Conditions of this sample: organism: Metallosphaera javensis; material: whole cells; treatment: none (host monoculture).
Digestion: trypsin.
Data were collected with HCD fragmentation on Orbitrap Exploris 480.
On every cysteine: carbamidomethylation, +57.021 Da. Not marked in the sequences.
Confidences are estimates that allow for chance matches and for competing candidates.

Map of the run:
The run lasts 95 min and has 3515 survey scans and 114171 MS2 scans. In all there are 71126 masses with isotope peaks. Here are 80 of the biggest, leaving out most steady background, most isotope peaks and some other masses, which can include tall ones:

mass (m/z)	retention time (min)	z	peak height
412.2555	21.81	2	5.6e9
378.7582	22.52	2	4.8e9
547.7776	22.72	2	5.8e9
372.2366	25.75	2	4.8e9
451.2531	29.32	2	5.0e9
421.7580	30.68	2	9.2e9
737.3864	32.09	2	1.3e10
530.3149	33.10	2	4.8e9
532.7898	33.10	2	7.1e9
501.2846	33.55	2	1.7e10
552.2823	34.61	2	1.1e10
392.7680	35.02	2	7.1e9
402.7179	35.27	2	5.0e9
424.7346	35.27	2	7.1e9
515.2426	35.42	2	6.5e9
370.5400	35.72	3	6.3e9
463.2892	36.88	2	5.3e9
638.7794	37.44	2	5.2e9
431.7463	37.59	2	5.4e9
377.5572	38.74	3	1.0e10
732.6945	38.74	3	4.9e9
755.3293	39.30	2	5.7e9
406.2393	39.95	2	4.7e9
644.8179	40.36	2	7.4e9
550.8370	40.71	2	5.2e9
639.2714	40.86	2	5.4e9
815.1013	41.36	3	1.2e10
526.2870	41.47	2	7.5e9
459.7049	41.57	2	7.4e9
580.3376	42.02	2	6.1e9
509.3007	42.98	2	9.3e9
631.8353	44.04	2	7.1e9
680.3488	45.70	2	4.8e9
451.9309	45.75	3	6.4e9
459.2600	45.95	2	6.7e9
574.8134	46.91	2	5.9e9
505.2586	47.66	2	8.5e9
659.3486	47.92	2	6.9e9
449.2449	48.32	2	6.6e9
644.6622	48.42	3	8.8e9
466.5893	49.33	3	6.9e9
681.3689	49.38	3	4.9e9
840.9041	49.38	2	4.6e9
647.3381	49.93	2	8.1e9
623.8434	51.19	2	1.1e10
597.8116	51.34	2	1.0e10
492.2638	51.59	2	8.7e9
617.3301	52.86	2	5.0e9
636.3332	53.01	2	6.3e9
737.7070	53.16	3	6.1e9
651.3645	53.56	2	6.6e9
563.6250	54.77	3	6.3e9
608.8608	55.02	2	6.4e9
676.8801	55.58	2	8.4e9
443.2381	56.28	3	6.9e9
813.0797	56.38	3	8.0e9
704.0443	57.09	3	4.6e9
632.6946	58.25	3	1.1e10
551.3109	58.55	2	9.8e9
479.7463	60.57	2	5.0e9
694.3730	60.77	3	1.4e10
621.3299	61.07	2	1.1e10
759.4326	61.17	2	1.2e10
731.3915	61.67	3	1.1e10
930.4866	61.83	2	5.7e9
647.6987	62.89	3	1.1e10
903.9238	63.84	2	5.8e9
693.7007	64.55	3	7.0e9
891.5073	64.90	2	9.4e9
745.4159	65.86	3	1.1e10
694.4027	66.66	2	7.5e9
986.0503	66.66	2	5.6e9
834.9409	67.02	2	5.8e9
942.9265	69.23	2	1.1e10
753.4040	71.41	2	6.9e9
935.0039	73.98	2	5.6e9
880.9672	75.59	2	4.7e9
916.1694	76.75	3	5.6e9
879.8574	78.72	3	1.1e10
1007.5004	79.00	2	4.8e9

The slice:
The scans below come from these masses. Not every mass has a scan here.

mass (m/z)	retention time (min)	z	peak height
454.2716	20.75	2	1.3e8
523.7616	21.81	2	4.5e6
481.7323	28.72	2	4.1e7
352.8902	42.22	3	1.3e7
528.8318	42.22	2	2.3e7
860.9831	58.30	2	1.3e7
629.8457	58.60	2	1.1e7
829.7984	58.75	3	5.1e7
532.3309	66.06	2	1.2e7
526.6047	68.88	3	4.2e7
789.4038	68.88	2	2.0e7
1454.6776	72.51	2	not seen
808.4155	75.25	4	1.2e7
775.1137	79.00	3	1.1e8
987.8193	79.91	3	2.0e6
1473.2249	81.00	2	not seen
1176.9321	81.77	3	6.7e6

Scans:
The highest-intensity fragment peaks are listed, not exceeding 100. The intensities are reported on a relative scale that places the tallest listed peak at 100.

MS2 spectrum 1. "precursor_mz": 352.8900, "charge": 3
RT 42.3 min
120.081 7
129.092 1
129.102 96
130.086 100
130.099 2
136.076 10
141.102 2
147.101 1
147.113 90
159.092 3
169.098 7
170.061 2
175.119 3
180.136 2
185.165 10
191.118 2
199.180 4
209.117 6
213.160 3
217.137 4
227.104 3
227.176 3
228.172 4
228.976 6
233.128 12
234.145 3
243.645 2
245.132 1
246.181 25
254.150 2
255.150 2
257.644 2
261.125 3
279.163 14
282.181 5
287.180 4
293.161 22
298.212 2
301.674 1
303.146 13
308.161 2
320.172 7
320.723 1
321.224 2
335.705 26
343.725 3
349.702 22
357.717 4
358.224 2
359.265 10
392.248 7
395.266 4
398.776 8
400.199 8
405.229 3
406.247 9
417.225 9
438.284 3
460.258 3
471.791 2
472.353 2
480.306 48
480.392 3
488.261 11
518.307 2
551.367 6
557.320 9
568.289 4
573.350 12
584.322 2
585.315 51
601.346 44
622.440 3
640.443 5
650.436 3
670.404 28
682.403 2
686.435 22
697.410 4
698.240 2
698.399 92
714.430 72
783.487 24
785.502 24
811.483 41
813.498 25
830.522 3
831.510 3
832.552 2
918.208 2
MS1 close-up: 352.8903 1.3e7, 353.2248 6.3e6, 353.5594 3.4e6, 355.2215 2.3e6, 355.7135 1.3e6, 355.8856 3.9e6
Leading candidate: PYRPAILVK (99%)
Fragment annotation: y1 at 147.11, y2 at 246.18, y3 at 359.27, y3(2+) at 180.14, y4 at 472.35, y6 at 640.44, y6(2+) at 320.72, y7(2+) at 398.78, y8(2+) at 480.31, b2 at 261.13, b3 at 417.23, b3(2+) at 209.12, b4(2+) at 257.64, b5 at 585.32, b5(2+) at 293.16, b6 at 698.40, b6(2+) at 349.70, b7 at 811.48, b7(2+) at 406.25, y1-H2O at 129.10, y1-NH3 at 130.09, y2-H2O at 228.17, y8-NH3(2+) at 471.79, b3-NH3 at 400.20, b5-NH3 at 568.29, a2 at 233.13, a5 at 557.32, a6 at 670.40, a7 at 783.49, int PA-CO at 141.10, int PA at 169.10, int LV-CO at 185.17, int IL-CO at 199.18, int LV at 213.16, int IL at 227.18, int PAI at 282.18, int AIL at 298.21, int YR at 320.17, int PAIL at 395.27, int RPAI at 438.28, int YRPA at 488.26, Imm-Y at 136.08

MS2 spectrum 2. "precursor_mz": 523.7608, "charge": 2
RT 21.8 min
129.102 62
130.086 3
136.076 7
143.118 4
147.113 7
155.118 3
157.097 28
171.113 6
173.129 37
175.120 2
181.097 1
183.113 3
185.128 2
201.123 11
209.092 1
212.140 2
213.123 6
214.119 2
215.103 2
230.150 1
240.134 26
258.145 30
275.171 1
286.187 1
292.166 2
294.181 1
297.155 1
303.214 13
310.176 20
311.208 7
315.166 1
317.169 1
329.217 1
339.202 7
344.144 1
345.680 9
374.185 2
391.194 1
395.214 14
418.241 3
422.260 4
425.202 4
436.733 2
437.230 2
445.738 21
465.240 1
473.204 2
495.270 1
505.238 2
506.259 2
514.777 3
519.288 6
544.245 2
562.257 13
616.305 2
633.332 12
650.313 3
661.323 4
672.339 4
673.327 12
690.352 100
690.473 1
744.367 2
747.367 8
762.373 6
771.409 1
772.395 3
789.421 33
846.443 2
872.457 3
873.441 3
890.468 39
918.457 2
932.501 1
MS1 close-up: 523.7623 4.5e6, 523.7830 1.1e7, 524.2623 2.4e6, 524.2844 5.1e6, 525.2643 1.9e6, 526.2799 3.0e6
Leading candidate: VAEPPYDQK (70%)
Fragment annotation: y1 at 147.11, y2 at 275.17, y5 at 650.31, y6 at 747.37, y6(2+) at 374.19, b2 at 171.11, y1-H2O at 129.10, y1-NH3 at 130.09, y2-NH3 at 258.15, a2 at 143.12, Imm-Y at 136.08

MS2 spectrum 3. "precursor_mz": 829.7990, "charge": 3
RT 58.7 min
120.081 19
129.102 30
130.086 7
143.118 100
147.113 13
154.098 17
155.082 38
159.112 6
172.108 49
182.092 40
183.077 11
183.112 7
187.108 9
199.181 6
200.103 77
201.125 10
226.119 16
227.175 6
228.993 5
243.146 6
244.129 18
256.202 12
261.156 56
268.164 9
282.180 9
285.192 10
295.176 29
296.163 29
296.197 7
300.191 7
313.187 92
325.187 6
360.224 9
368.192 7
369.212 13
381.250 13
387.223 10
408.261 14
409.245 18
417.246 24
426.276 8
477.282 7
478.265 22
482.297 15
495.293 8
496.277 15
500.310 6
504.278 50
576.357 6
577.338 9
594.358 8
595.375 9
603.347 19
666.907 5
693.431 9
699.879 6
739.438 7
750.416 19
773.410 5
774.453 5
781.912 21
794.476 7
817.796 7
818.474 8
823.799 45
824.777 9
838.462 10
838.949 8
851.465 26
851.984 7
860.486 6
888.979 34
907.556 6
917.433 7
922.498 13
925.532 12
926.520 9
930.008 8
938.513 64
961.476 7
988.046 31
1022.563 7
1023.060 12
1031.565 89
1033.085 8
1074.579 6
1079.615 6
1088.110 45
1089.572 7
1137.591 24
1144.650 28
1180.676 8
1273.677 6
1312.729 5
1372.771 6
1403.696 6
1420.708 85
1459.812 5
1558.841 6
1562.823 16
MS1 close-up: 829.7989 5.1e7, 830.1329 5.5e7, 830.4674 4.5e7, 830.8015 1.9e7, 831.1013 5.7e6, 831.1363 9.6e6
Leading candidate: QALLSVVNIKPADSQATFVSGVNK as its M+1 isotope (80%); or QALLSVVN(deam)IKPADSQATFVSGVNK (10%)
Deamidation and a 13C precursor both add about 1 Da.
Fragment annotation (top candidate): y1 at 147.11, y2 at 261.16, y3 at 360.22, y4 at 417.25, y5 at 504.28, y6 at 603.35, y7 at 750.42, y8 at 851.47, y9 at 922.50, y11 at 1137.59, y14 at 1420.71, b2 at 200.10, b3 at 313.19, b4 at 426.28, y1-H2O at 129.10, y1-NH3 at 130.09, y2-H2O at 243.15, y2-NH3 at 244.13, b2-H2O at 182.09, b2-NH3 at 183.08, b3-H2O at 295.18, b3-NH3 at 296.16, b4-H2O at 408.26, b4-NH3 at 409.25, b5-H2O at 495.29, b5-NH3 at 496.28, b6-H2O at 594.36, b7-H2O at 693.43, a2 at 172.11, a3 at 285.19, int SV-CO at 159.11, int LS-H2O at 183.11, int SV at 187.11, int LL-CO at 199.18, int LS at 201.13, int LL at 227.18, int LSV-H2O at 282.18, int LSV at 300.19, Imm-F at 120.08

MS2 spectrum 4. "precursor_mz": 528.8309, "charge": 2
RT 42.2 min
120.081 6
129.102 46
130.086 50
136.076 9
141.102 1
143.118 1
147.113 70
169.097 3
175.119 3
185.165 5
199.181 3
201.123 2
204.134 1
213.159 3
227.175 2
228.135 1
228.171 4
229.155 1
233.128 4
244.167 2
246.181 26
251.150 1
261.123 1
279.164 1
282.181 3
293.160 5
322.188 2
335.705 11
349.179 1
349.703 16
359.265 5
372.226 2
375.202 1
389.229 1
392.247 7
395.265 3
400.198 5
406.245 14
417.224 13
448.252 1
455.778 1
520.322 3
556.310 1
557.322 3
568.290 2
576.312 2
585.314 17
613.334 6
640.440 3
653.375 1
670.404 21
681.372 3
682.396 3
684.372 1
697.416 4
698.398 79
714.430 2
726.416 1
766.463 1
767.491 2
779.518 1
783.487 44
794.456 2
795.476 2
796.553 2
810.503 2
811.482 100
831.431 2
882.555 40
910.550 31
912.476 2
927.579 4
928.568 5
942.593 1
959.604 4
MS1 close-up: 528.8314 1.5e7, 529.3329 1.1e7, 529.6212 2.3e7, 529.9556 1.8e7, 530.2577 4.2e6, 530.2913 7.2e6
The same neutral mass as scan 1, in a different charge state and at about the same time. The peaks in common include scan 1's b6, b6(2+), b7, b7(2+), y1, y2, y3 and y6.
Leading candidate: PYRPAILVK (99%)
Fragment annotation: y1 at 147.11, y2 at 246.18, y3 at 359.27, y6 at 640.44, y8 at 959.60, b2 at 261.12, b3 at 417.22, b5 at 585.31, b5(2+) at 293.16, b6 at 698.40, b6(2+) at 349.70, b7 at 811.48, b7(2+) at 406.25, b8 at 910.55, b8(2+) at 455.78, y1-H2O at 129.10, y1-NH3 at 130.09, y2-H2O at 228.17, y2-NH3 at 229.16, y7-NH3 at 779.52, b3-NH3 at 400.20, b5-NH3 at 568.29, b6-NH3 at 681.37, b7-NH3 at 794.46, a2 at 233.13, a3 at 389.23, a5 at 557.32, a6 at 670.40, a7 at 783.49, a8 at 882.56, p-NH3(2+) at 520.32, int PA-CO at 141.10, int PA at 169.10, int LV-CO at 185.17, int IL-CO at 199.18, int LV at 213.16, int IL at 227.18, int PAI at 282.18, int PAIL at 395.27, Imm-Y at 136.08

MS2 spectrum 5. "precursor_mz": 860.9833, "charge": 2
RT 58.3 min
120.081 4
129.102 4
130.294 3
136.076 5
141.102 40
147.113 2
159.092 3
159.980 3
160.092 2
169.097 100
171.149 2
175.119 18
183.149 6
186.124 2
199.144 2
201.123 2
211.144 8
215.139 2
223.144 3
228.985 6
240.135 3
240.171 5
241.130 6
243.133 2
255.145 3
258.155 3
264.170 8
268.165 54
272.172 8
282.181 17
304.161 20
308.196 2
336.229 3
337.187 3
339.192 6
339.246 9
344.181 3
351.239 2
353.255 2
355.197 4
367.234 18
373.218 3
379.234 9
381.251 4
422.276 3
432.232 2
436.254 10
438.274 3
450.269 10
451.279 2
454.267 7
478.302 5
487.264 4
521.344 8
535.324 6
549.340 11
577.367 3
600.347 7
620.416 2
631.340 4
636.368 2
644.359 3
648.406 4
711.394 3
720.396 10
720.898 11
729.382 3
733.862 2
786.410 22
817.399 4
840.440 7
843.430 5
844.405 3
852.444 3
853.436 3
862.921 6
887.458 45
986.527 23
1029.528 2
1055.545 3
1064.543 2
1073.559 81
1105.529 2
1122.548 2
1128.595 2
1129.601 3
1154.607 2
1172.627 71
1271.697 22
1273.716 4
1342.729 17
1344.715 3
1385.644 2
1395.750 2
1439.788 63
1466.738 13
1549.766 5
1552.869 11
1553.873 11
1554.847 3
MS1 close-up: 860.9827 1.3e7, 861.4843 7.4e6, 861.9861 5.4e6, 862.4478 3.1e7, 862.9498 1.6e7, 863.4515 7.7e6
Leading candidate: APLPAVVSVTGEINTPR (99%)
Fragment annotation: y1 at 175.12, y2 at 272.17, y3 at 373.22, y4 at 487.26, y5 at 600.35, y6 at 729.38, y7 at 786.41, y8 at 887.46, y9 at 986.53, y10 at 1073.56, y11 at 1172.63, y12 at 1271.70, y13 at 1342.73, y14 at 1439.79, y14(2+) at 720.40, y15 at 1552.87, b2 at 169.10, b3 at 282.18, b4 at 379.23, b5 at 450.27, b6 at 549.34, b7 at 648.41, y2-NH3 at 255.15, y10-H2O at 1055.55, y11-H2O at 1154.61, y14-H2O(2+) at 711.39, b3-H2O at 264.17, a2 at 141.10, a4 at 351.24, a5 at 422.28, a6 at 521.34, a7 at 620.42, int VV-CO at 171.15, int PL-CO at 183.15, int VV at 199.14, int VT at 201.12, int PL at 211.14, int EI-CO at 215.14, int EI at 243.13, int PAV at 268.17, int PLP at 308.20, int PAVV at 367.23, int LPAV at 381.25, int PAVVS at 454.27, int PLPAV at 478.30, int PLPAVV at 577.37, y14(2+) 13C at 720.90, y15 13C at 1553.87

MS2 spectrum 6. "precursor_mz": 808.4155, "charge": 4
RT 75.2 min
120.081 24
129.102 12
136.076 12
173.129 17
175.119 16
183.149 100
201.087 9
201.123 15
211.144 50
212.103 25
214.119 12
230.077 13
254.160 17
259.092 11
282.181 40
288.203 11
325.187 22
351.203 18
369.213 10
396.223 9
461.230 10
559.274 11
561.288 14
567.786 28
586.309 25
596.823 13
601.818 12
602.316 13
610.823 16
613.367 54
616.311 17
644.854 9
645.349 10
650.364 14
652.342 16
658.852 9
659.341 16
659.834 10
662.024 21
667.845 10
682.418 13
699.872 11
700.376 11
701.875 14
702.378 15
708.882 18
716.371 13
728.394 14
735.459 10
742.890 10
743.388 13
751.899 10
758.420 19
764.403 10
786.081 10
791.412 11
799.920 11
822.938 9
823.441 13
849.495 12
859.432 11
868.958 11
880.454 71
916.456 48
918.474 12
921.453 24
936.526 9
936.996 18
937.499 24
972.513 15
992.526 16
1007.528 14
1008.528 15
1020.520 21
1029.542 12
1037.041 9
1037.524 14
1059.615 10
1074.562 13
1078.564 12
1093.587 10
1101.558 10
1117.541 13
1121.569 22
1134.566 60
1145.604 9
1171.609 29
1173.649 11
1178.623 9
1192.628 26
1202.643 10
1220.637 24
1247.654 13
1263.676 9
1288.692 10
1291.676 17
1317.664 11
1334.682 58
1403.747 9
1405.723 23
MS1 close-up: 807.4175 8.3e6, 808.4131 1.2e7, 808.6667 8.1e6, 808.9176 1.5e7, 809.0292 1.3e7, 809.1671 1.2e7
Leading candidate: GAGRPEAALIHETLVEDLAEELGMDPVEIR (99%)
Fragment annotation: y1 at 175.12, y2 at 288.20, y5 at 613.37, y6 at 728.39, y7 at 859.43, y8 at 916.46, y9 at 1029.54, b9 at 823.44, b10 at 936.53, b12(2+) at 601.82, b13(2+) at 652.34, b14(2+) at 708.88, b15(2+) at 758.42, b16(2+) at 822.94, b17(2+) at 880.45, b18(2+) at 937.00, b19(2+) at 972.51, b20(2+) at 1037.04, b21(2+) at 1101.56, b23(3+) at 791.41, b14-H2O(2+) at 699.87, b14-NH3(2+) at 700.38, b12(2+) 13C at 602.32, b18(2+) 13C at 937.50

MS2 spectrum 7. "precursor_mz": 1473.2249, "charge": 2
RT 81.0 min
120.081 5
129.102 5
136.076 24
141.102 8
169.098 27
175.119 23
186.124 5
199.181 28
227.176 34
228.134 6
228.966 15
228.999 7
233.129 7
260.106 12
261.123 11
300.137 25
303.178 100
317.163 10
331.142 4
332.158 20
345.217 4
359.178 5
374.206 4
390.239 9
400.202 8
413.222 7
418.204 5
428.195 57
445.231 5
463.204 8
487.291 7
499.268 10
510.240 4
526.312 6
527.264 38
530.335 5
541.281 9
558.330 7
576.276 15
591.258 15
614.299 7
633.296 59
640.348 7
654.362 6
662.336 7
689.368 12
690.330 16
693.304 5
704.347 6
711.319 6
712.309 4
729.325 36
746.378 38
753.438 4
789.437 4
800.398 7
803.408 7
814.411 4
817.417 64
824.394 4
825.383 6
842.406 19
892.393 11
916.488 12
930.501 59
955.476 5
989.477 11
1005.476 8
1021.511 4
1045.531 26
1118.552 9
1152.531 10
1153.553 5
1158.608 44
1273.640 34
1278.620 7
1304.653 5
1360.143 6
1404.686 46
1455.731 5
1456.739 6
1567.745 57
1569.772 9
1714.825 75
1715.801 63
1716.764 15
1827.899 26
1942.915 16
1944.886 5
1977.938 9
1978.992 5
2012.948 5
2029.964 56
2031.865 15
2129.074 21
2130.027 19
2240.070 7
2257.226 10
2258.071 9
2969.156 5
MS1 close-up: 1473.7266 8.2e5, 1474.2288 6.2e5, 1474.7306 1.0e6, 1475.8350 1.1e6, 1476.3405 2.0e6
Leading candidate: LIYPAMQVSDIFYMDLDIALGGTDQR (99%)
Fragment annotation: y1 at 175.12, y2 at 303.18, y3 at 418.20, y5 at 576.28, y6 at 633.30, y7 at 746.38, y9 at 930.50, y10 at 1045.53, y11 at 1158.61, y12 at 1273.64, y13 at 1404.69, y14 at 1567.75, y15 at 1714.83, y16 at 1827.90, y17 at 1942.92, y18 at 2029.96, y23(2+) at 1278.62, y24(2+) at 1360.14, b2 at 227.18, b3 at 390.24, b4 at 487.29, b5 at 558.33, b6 at 689.37, b7 at 817.42, b8 at 916.49, b10 at 1118.55, y18-NH3 at 2012.95, y20-NH3 at 2240.07, b7-NH3 at 800.40, a2 at 199.18, a5 at 530.34, a7 at 789.44, int PA-CO at 141.10, int PA at 169.10, int QV at 228.13, int YP-CO at 233.13, int MQ at 260.11, int YP at 261.12, int PAM at 300.14, int AMQ at 331.14, int YPA at 332.16, int MQV at 359.18, int IYP at 374.21, int PAMQ at 428.20, int YPAM at 463.20, int PAMQV at 527.26, int PAMQVS at 614.30, Imm-F at 120.08, Imm-Y at 136.08

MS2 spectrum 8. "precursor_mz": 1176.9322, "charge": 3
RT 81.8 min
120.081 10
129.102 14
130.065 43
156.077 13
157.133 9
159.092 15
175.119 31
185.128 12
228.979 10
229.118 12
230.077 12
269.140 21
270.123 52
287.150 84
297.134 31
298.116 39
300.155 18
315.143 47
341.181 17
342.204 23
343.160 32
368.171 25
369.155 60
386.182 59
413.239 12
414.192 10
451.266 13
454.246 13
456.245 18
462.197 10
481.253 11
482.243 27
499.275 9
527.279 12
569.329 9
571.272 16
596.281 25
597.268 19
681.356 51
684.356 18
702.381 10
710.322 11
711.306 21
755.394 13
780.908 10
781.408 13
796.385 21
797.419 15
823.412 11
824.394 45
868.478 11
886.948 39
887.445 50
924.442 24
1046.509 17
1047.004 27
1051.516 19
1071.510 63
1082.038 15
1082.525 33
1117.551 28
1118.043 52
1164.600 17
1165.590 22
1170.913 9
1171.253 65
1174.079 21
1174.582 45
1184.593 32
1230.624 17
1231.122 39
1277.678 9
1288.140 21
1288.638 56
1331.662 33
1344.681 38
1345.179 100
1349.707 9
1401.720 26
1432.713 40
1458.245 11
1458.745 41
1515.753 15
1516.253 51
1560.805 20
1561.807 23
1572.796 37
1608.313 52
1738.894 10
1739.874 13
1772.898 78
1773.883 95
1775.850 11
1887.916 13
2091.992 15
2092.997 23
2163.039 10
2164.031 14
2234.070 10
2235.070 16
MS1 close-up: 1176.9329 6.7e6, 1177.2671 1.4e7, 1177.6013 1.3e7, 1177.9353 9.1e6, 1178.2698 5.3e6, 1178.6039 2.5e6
Leading candidate: QWALDNILDIIAAGFDPDKTFIFQDTEYIR (99%)
Fragment annotation: y1 at 175.12, y3 at 451.27, y5 at 681.36, y5(2+) at 341.18, y6 at 796.39, y7 at 924.44, y8 at 1071.51, y9 at 1184.59, y10 at 1331.66, y11 at 1432.71, y12 at 1560.81, y12(2+) at 780.91, y14 at 1772.90, y14(2+) at 886.95, y15 at 1887.92, y17 at 2091.99, y17(2+) at 1046.51, y18 at 2163.04, y19 at 2234.07, y19(2+) at 1117.55, y20(2+) at 1174.08, y21(2+) at 1230.62, y22(2+) at 1288.14, y23(2+) at 1344.68, y25(2+) at 1458.25, y26(2+) at 1515.75, b2 at 315.14, b3 at 386.18, b2-H2O at 297.13, b2-NH3 at 298.12, b3-H2O at 368.17, b3-NH3 at 369.16, b4-H2O at 481.25, b4-NH3 at 482.24, b5-H2O at 596.28, b5-NH3 at 597.27, b6-H2O at 710.32, b6-NH3 at 711.31, b7-H2O at 823.41, b7-NH3 at 824.39, b9-H2O at 1051.52, b10-H2O at 1164.60, b10-NH3 at 1165.59, b11-H2O at 1277.68, b12-NH3 at 1349.71, b16-H2O at 1738.89, b16-NH3 at 1739.87, a2 at 287.15, p-H2O(3+) at 1170.91, p-NH3(3+) at 1171.25, int AL-CO at 157.13, int AL at 185.13, int LD at 229.12, int DN at 230.08, int ALD at 300.16, int ILD at 342.20, int LDN at 343.16, int DIIA at 413.24, int LDNI at 456.25, int PDKTFI at 702.38, Imm-F at 120.08, Imm-W at 159.09, y12(2+) 13C at 781.41, y14(2+) 13C at 887.45, y17(2+) 13C at 1047.00, y19(2+) 13C at 1118.04, y20(2+) 13C at 1174.58, y21(2+) 13C at 1231.12, y22(2+) 13C at 1288.64, y23(2+) 13C at 1345.18, y26(2+) 13C at 1516.25, y12 13C at 1561.81, y17 13C at 2093.00, y18 13C at 2164.03, y19 13C at 2235.07

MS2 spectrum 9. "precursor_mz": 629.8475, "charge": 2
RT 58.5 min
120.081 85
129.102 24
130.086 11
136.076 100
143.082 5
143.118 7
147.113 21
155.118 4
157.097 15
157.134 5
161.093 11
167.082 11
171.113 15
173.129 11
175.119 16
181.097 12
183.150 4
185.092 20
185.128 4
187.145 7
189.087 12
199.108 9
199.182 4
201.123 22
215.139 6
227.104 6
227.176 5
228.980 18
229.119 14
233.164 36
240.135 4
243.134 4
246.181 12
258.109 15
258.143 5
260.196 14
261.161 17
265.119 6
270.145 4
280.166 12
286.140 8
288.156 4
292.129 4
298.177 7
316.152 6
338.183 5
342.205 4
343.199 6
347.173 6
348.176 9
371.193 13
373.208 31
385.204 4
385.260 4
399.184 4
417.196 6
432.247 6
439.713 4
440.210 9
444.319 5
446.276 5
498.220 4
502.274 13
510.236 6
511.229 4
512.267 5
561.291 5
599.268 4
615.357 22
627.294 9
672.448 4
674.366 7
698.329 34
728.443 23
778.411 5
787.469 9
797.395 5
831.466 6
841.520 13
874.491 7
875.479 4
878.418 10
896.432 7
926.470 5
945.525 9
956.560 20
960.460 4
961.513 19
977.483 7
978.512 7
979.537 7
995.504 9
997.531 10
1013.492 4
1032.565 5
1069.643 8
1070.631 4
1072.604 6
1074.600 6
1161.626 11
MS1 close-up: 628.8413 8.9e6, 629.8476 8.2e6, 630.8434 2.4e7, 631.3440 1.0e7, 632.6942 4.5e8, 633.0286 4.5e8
Leading candidate: PSLSSILEADVK (99%)
Fragment annotation: y1 at 147.11, y2 at 246.18, y4 at 432.25, y5 at 561.29, y6 at 674.37, y7 at 787.47, y8 at 874.49, y9 at 961.51, y10 at 1074.60, y11 at 1161.63, b2 at 185.09, b3 at 298.18, b4 at 385.20, y1-H2O at 129.10, y1-NH3 at 130.09, y3-H2O at 343.20, b2-H2O at 167.08, b3-H2O at 280.17, b10-H2O at 995.50, a2 at 157.10

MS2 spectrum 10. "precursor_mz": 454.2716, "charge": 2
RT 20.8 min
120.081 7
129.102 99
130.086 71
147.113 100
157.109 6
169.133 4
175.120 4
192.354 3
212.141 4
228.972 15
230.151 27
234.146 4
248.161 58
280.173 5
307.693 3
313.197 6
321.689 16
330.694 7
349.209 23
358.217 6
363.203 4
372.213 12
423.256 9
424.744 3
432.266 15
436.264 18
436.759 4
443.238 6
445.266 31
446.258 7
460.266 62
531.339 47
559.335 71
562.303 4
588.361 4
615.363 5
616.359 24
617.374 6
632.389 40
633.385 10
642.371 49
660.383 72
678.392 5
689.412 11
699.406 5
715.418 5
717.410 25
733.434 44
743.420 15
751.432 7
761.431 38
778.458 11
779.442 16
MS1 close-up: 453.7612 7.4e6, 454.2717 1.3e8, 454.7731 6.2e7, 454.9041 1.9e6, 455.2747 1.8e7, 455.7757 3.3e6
Leading candidate: RVGFVTTK (99%)
Fragment annotation: y1 at 147.11, y2 at 248.16, y3 at 349.21, y7 at 751.43, b3 at 313.20, b4 at 460.27, b5 at 559.34, b5(2+) at 280.17, b6 at 660.38, b6(2+) at 330.69, b7 at 761.43, y1-H2O at 129.10, y1-NH3 at 130.09, y2-H2O at 230.15, b4-NH3 at 443.24, b6-H2O at 642.37, b6-H2O(2+) at 321.69, b7-H2O at 743.42, b7-H2O(2+) at 372.21, a5 at 531.34, a6 at 632.39, a7 at 733.43, p-H2O(2+) at 445.27, Imm-F at 120.08

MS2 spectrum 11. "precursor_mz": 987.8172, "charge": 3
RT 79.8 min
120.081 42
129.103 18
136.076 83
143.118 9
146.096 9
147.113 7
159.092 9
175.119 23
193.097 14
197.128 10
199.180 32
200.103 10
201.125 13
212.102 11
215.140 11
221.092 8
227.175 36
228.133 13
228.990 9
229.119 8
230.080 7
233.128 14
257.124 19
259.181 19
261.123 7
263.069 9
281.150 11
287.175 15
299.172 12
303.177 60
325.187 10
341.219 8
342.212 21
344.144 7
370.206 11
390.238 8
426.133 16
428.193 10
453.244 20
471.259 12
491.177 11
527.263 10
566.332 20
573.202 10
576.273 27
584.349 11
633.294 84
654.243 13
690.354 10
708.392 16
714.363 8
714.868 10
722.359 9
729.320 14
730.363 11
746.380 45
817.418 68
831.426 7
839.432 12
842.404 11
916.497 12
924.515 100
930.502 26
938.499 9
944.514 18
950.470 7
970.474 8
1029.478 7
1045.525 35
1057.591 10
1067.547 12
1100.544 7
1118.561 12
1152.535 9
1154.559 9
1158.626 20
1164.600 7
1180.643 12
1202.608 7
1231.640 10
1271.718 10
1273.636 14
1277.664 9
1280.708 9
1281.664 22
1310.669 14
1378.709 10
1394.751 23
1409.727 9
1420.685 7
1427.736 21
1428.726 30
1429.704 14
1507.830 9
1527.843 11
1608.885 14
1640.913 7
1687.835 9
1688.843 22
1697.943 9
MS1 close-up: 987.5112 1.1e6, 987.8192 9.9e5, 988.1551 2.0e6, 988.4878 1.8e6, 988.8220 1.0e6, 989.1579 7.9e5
Against scan 7, this peptide measures about 15.99 Da heavier. The peaks in common include that scan's y1, y2, y5, y6, y7, y9, y10 and y12. Shifted by that mass: that scan's y13 to 1420.69.
Leading candidate: LIYPAMQVSDIFYM(ox)DLDIALGGTDQR (99%)
Fragment annotation: y1 at 175.12, y2 at 303.18, y5 at 576.27, y6 at 633.29, y7 at 746.38, y9 at 930.50, y10 at 1045.53, y12 at 1273.64, y13 at 1420.69, b2 at 227.18, b3 at 390.24, b8 at 916.50, b10 at 1118.56, b11 at 1231.64, b12 at 1378.71, b10-H2O at 1100.54, a2 at 199.18, int LGG at 228.13, int ALGG at 299.17, int DLD at 344.14, int YM(ox)D at 426.13, int PAMQV at 527.26, int FYM(ox)D at 573.20, Imm-F at 120.08, Imm-Y at 136.08

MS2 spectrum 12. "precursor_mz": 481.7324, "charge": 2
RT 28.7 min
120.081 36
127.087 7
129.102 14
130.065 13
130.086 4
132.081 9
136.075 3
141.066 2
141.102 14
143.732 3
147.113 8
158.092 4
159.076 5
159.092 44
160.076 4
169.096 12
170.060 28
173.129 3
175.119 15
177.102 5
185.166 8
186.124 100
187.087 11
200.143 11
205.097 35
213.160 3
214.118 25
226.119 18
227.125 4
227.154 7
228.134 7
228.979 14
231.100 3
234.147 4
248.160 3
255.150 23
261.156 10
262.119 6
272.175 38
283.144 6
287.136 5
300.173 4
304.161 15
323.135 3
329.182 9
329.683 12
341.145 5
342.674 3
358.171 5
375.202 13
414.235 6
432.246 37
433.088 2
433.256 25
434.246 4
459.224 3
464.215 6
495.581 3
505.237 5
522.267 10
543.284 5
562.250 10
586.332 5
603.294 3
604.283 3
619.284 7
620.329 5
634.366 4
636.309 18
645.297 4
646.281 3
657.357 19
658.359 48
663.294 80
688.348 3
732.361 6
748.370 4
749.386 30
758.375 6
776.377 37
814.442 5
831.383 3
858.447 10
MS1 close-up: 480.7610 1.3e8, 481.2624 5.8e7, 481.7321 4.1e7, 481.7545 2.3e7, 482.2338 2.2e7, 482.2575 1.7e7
Leading candidate: WLTEEER (98%)
Fragment annotation: y1 at 175.12, y2 at 304.16, y4 at 562.25, y5 at 663.29, y6 at 776.38, b2 at 300.17, y1-NH3 at 158.09, y2-NH3 at 287.14, y5-NH3 at 646.28, y6-H2O at 758.38, a2 at 272.18, Imm-W at 159.09

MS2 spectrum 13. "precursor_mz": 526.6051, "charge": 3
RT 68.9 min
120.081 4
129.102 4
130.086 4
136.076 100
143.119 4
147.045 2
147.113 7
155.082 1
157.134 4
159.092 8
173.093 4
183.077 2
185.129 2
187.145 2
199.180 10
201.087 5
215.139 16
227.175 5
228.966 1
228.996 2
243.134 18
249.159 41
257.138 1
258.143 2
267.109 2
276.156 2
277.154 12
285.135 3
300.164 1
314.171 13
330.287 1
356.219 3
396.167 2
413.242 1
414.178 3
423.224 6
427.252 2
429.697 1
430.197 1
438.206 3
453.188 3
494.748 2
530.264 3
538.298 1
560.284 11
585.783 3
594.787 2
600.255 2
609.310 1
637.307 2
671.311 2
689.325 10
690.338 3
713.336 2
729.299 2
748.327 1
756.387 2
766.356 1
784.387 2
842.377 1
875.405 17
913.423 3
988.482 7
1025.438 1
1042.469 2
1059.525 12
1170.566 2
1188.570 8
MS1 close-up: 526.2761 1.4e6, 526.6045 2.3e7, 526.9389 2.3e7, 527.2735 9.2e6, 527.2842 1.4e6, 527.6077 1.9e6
Leading candidate: YLIEALWEHFEK (99%)
Fragment annotation: y1 at 147.11, y2 at 276.16, y3 at 423.22, y4 at 560.28, y5 at 689.33, y6 at 875.41, y6(2+) at 438.21, y7 at 988.48, y7(2+) at 494.75, y8 at 1059.53, y8(2+) at 530.26, y9 at 1188.57, y9(2+) at 594.79, b2 at 277.15, y1-H2O at 129.10, y1-NH3 at 130.09, y2-H2O at 258.14, y5-H2O at 671.31, y6-NH3(2+) at 429.70, y9-H2O at 1170.57, y9-H2O(2+) at 585.78, a2 at 249.16, int AL-CO at 157.13, int EA-CO at 173.09, int EA-H2O at 183.08, int AL at 185.13, int LI-CO at 199.18, int EA at 201.09, int IE-CO at 215.14, int LI at 227.18, int IE at 243.13, int HF-CO at 257.14, int EH at 267.11, int HF at 285.14, int IEA at 314.17, int LIE at 356.22, int EHF-H2O at 396.17, int EHF at 414.18, int LIEA at 427.25, int WEH at 453.19, int WEHF at 600.26, Imm-F at 120.08, Imm-Y at 136.08, Imm-W at 159.09, y6-NH3(2+) 13C at 430.20

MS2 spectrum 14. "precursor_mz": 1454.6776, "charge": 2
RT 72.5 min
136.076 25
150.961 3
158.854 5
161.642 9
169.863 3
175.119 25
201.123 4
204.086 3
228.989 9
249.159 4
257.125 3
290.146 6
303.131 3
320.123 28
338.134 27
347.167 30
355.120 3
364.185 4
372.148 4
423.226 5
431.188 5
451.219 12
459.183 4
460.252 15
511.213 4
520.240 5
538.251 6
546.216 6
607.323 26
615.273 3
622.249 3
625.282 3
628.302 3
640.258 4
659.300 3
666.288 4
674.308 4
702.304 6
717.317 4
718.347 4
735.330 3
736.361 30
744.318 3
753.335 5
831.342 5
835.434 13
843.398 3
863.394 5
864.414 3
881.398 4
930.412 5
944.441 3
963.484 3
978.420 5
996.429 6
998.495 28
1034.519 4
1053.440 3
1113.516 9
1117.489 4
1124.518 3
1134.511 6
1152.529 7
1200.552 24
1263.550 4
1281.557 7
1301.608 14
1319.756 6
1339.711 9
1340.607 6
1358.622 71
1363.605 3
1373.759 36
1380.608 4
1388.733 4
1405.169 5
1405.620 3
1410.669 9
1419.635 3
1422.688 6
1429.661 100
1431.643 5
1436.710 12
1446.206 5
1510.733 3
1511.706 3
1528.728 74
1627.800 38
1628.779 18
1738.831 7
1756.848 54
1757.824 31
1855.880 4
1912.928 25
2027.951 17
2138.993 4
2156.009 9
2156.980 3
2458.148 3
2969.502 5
Leading candidate: SSYISSQQDGVEVVAGTSDYVEFLGDR (99%)
Fragment annotation: y1 at 175.12, y2 at 290.15, y3 at 347.17, y4 at 460.25, y5 at 607.32, y6 at 736.36, y7 at 835.43, y8 at 998.50, y9 at 1113.52, y10 at 1200.55, y11 at 1301.61, y12 at 1358.62, y13 at 1429.66, y14 at 1528.73, y15 at 1627.80, y16 at 1756.85, y18 at 1912.93, y19 at 2027.95, y20 at 2156.01, y23 at 2458.15, b3 at 338.13, b4 at 451.22, b5 at 538.25, b6 at 625.28, b7 at 753.34, b8 at 881.40, b9 at 996.43, b10 at 1053.44, b11 at 1152.53, b12 at 1281.56, y6-H2O at 718.35, y12-H2O at 1340.61, y14-H2O at 1510.73, y14-NH3 at 1511.71, y16-H2O at 1738.83, y20-NH3 at 2138.99, b3-H2O at 320.12, b5-H2O at 520.24, b7-H2O at 735.33, b8-H2O at 863.39, b9-H2O at 978.42, b11-H2O at 1134.51, b12-H2O at 1263.55, b13-NH3 at 1363.61, a4 at 423.23, a11 at 1124.52, int IS at 201.12, int QQ at 257.13, int SSQ at 303.13, int SYI at 364.19, int QQD at 372.15, int SSQQ at 431.19, int SQQD at 459.18, Imm-Y at 136.08

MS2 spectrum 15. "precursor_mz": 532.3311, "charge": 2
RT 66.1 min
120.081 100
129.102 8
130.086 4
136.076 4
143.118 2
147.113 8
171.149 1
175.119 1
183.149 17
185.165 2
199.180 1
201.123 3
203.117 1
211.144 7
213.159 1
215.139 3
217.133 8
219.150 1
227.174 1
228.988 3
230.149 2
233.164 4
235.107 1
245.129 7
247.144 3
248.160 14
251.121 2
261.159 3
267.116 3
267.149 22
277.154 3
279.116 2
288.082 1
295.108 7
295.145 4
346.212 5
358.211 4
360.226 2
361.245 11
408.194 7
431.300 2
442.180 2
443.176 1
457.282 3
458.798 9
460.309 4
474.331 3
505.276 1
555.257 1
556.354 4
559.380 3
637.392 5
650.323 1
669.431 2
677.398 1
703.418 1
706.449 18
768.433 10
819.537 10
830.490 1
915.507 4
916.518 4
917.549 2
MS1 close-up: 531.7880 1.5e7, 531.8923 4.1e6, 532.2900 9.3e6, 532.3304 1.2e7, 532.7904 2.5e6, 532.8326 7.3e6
Leading candidate: FPIFVVITK (99%)
Fragment annotation: y1 at 147.11, y2 at 248.16, y3 at 361.25, y4 at 460.31, y5 at 559.38, y6 at 706.45, y7 at 819.54, y8(2+) at 458.80, b2 at 245.13, b3 at 358.21, b4 at 505.28, b6 at 703.42, b8 at 917.55, y1-H2O at 129.10, y1-NH3 at 130.09, y2-H2O at 230.15, a2 at 217.13, int PI-CO at 183.15, int VI-CO at 185.17, int PI at 211.14, int VI at 213.16, int IT at 215.14, int FV-CO at 219.15, int IF-CO at 233.16, int FV at 247.14, int IF at 261.16, int FVV at 346.21, int IFV at 360.23, int PIFV at 457.28, int PIFVVI at 669.43, Imm-F at 120.08

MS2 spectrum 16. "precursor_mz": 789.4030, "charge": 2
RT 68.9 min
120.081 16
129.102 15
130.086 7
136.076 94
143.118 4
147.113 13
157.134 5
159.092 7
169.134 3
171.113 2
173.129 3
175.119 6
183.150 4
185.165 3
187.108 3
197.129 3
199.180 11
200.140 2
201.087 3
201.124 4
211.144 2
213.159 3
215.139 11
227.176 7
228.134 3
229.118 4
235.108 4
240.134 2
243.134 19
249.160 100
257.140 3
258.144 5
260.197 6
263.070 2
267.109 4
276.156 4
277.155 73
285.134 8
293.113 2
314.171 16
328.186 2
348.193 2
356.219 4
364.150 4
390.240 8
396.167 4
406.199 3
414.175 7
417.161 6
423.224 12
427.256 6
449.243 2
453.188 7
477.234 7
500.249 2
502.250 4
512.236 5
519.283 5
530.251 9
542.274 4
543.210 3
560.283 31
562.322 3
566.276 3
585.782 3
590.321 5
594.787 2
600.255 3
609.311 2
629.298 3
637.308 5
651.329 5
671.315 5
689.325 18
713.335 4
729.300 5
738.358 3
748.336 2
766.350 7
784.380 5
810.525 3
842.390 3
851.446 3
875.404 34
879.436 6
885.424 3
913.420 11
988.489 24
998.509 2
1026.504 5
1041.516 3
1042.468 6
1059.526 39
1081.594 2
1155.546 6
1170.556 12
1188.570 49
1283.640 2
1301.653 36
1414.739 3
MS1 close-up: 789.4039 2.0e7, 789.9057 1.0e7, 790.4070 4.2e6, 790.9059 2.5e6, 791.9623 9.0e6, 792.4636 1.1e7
The same neutral mass as scan 13, in a different charge state and at about the same time. Shared peaks include that scan's y3, y4, y5, y6, y7, y8, y9 and y9(2+).
Leading candidate: YLIEALWEHFEK (99%)
Fragment annotation: y1 at 147.11, y2 at 276.16, y3 at 423.22, y4 at 560.28, y5 at 689.33, y6 at 875.40, y7 at 988.49, y8 at 1059.53, y9 at 1188.57, y9(2+) at 594.79, y10 at 1301.65, y10(2+) at 651.33, y11 at 1414.74, b2 at 277.16, b3 at 390.24, b4 at 519.28, b5 at 590.32, y1-H2O at 129.10, y1-NH3 at 130.09, y2-H2O at 258.14, y3-NH3 at 406.20, y4-H2O at 542.27, y5-H2O at 671.32, y8-H2O at 1041.52, y9-H2O at 1170.56, y9-H2O(2+) at 585.78, y10-H2O at 1283.64, a2 at 249.16, a5 at 562.32, int LI-CO at 199.18, int EA at 201.09, int IE-CO at 215.14, int LI at 227.18, int IE at 243.13, int HF-CO at 257.14, int EH at 267.11, int HF at 285.13, int IEA at 314.17, int LIE at 356.22, int EHF-H2O at 396.17, int EHF at 414.18, int LIEA at 427.26, int WEH at 453.19, int EALW at 500.25, int LWEH at 566.28, int WEHF at 600.26, Imm-F at 120.08, Imm-Y at 136.08, Imm-W at 159.09

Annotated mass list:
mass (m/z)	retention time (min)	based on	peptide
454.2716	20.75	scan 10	RVGFVTTK
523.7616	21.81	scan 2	VAEPPYDQK (uncertain)
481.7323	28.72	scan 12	WLTEEER
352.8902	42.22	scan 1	PYRPAILVK
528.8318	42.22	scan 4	PYRPAILVK
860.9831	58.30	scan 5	APLPAVVSVTGEINTPR
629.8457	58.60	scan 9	PSLSSILEADVK
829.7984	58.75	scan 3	QALLSVVNIKPADSQATFVSGVNK as its M+1 isotope (uncertain)
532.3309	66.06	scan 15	FPIFVVITK
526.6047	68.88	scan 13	YLIEALWEHFEK
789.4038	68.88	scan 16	YLIEALWEHFEK
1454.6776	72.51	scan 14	SSYISSQQDGVEVVAGTSDYVEFLGDR
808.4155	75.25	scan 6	GAGRPEAALIHETLVEDLAEELGMDPVEIR
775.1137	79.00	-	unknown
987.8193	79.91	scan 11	LIYPAMQVSDIFYM(ox)DLDIALGGTDQR
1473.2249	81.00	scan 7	LIYPAMQVSDIFYMDLDIALGGTDQR
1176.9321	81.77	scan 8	QWALDNILDIIAAGFDPDKTFIFQDTEYIR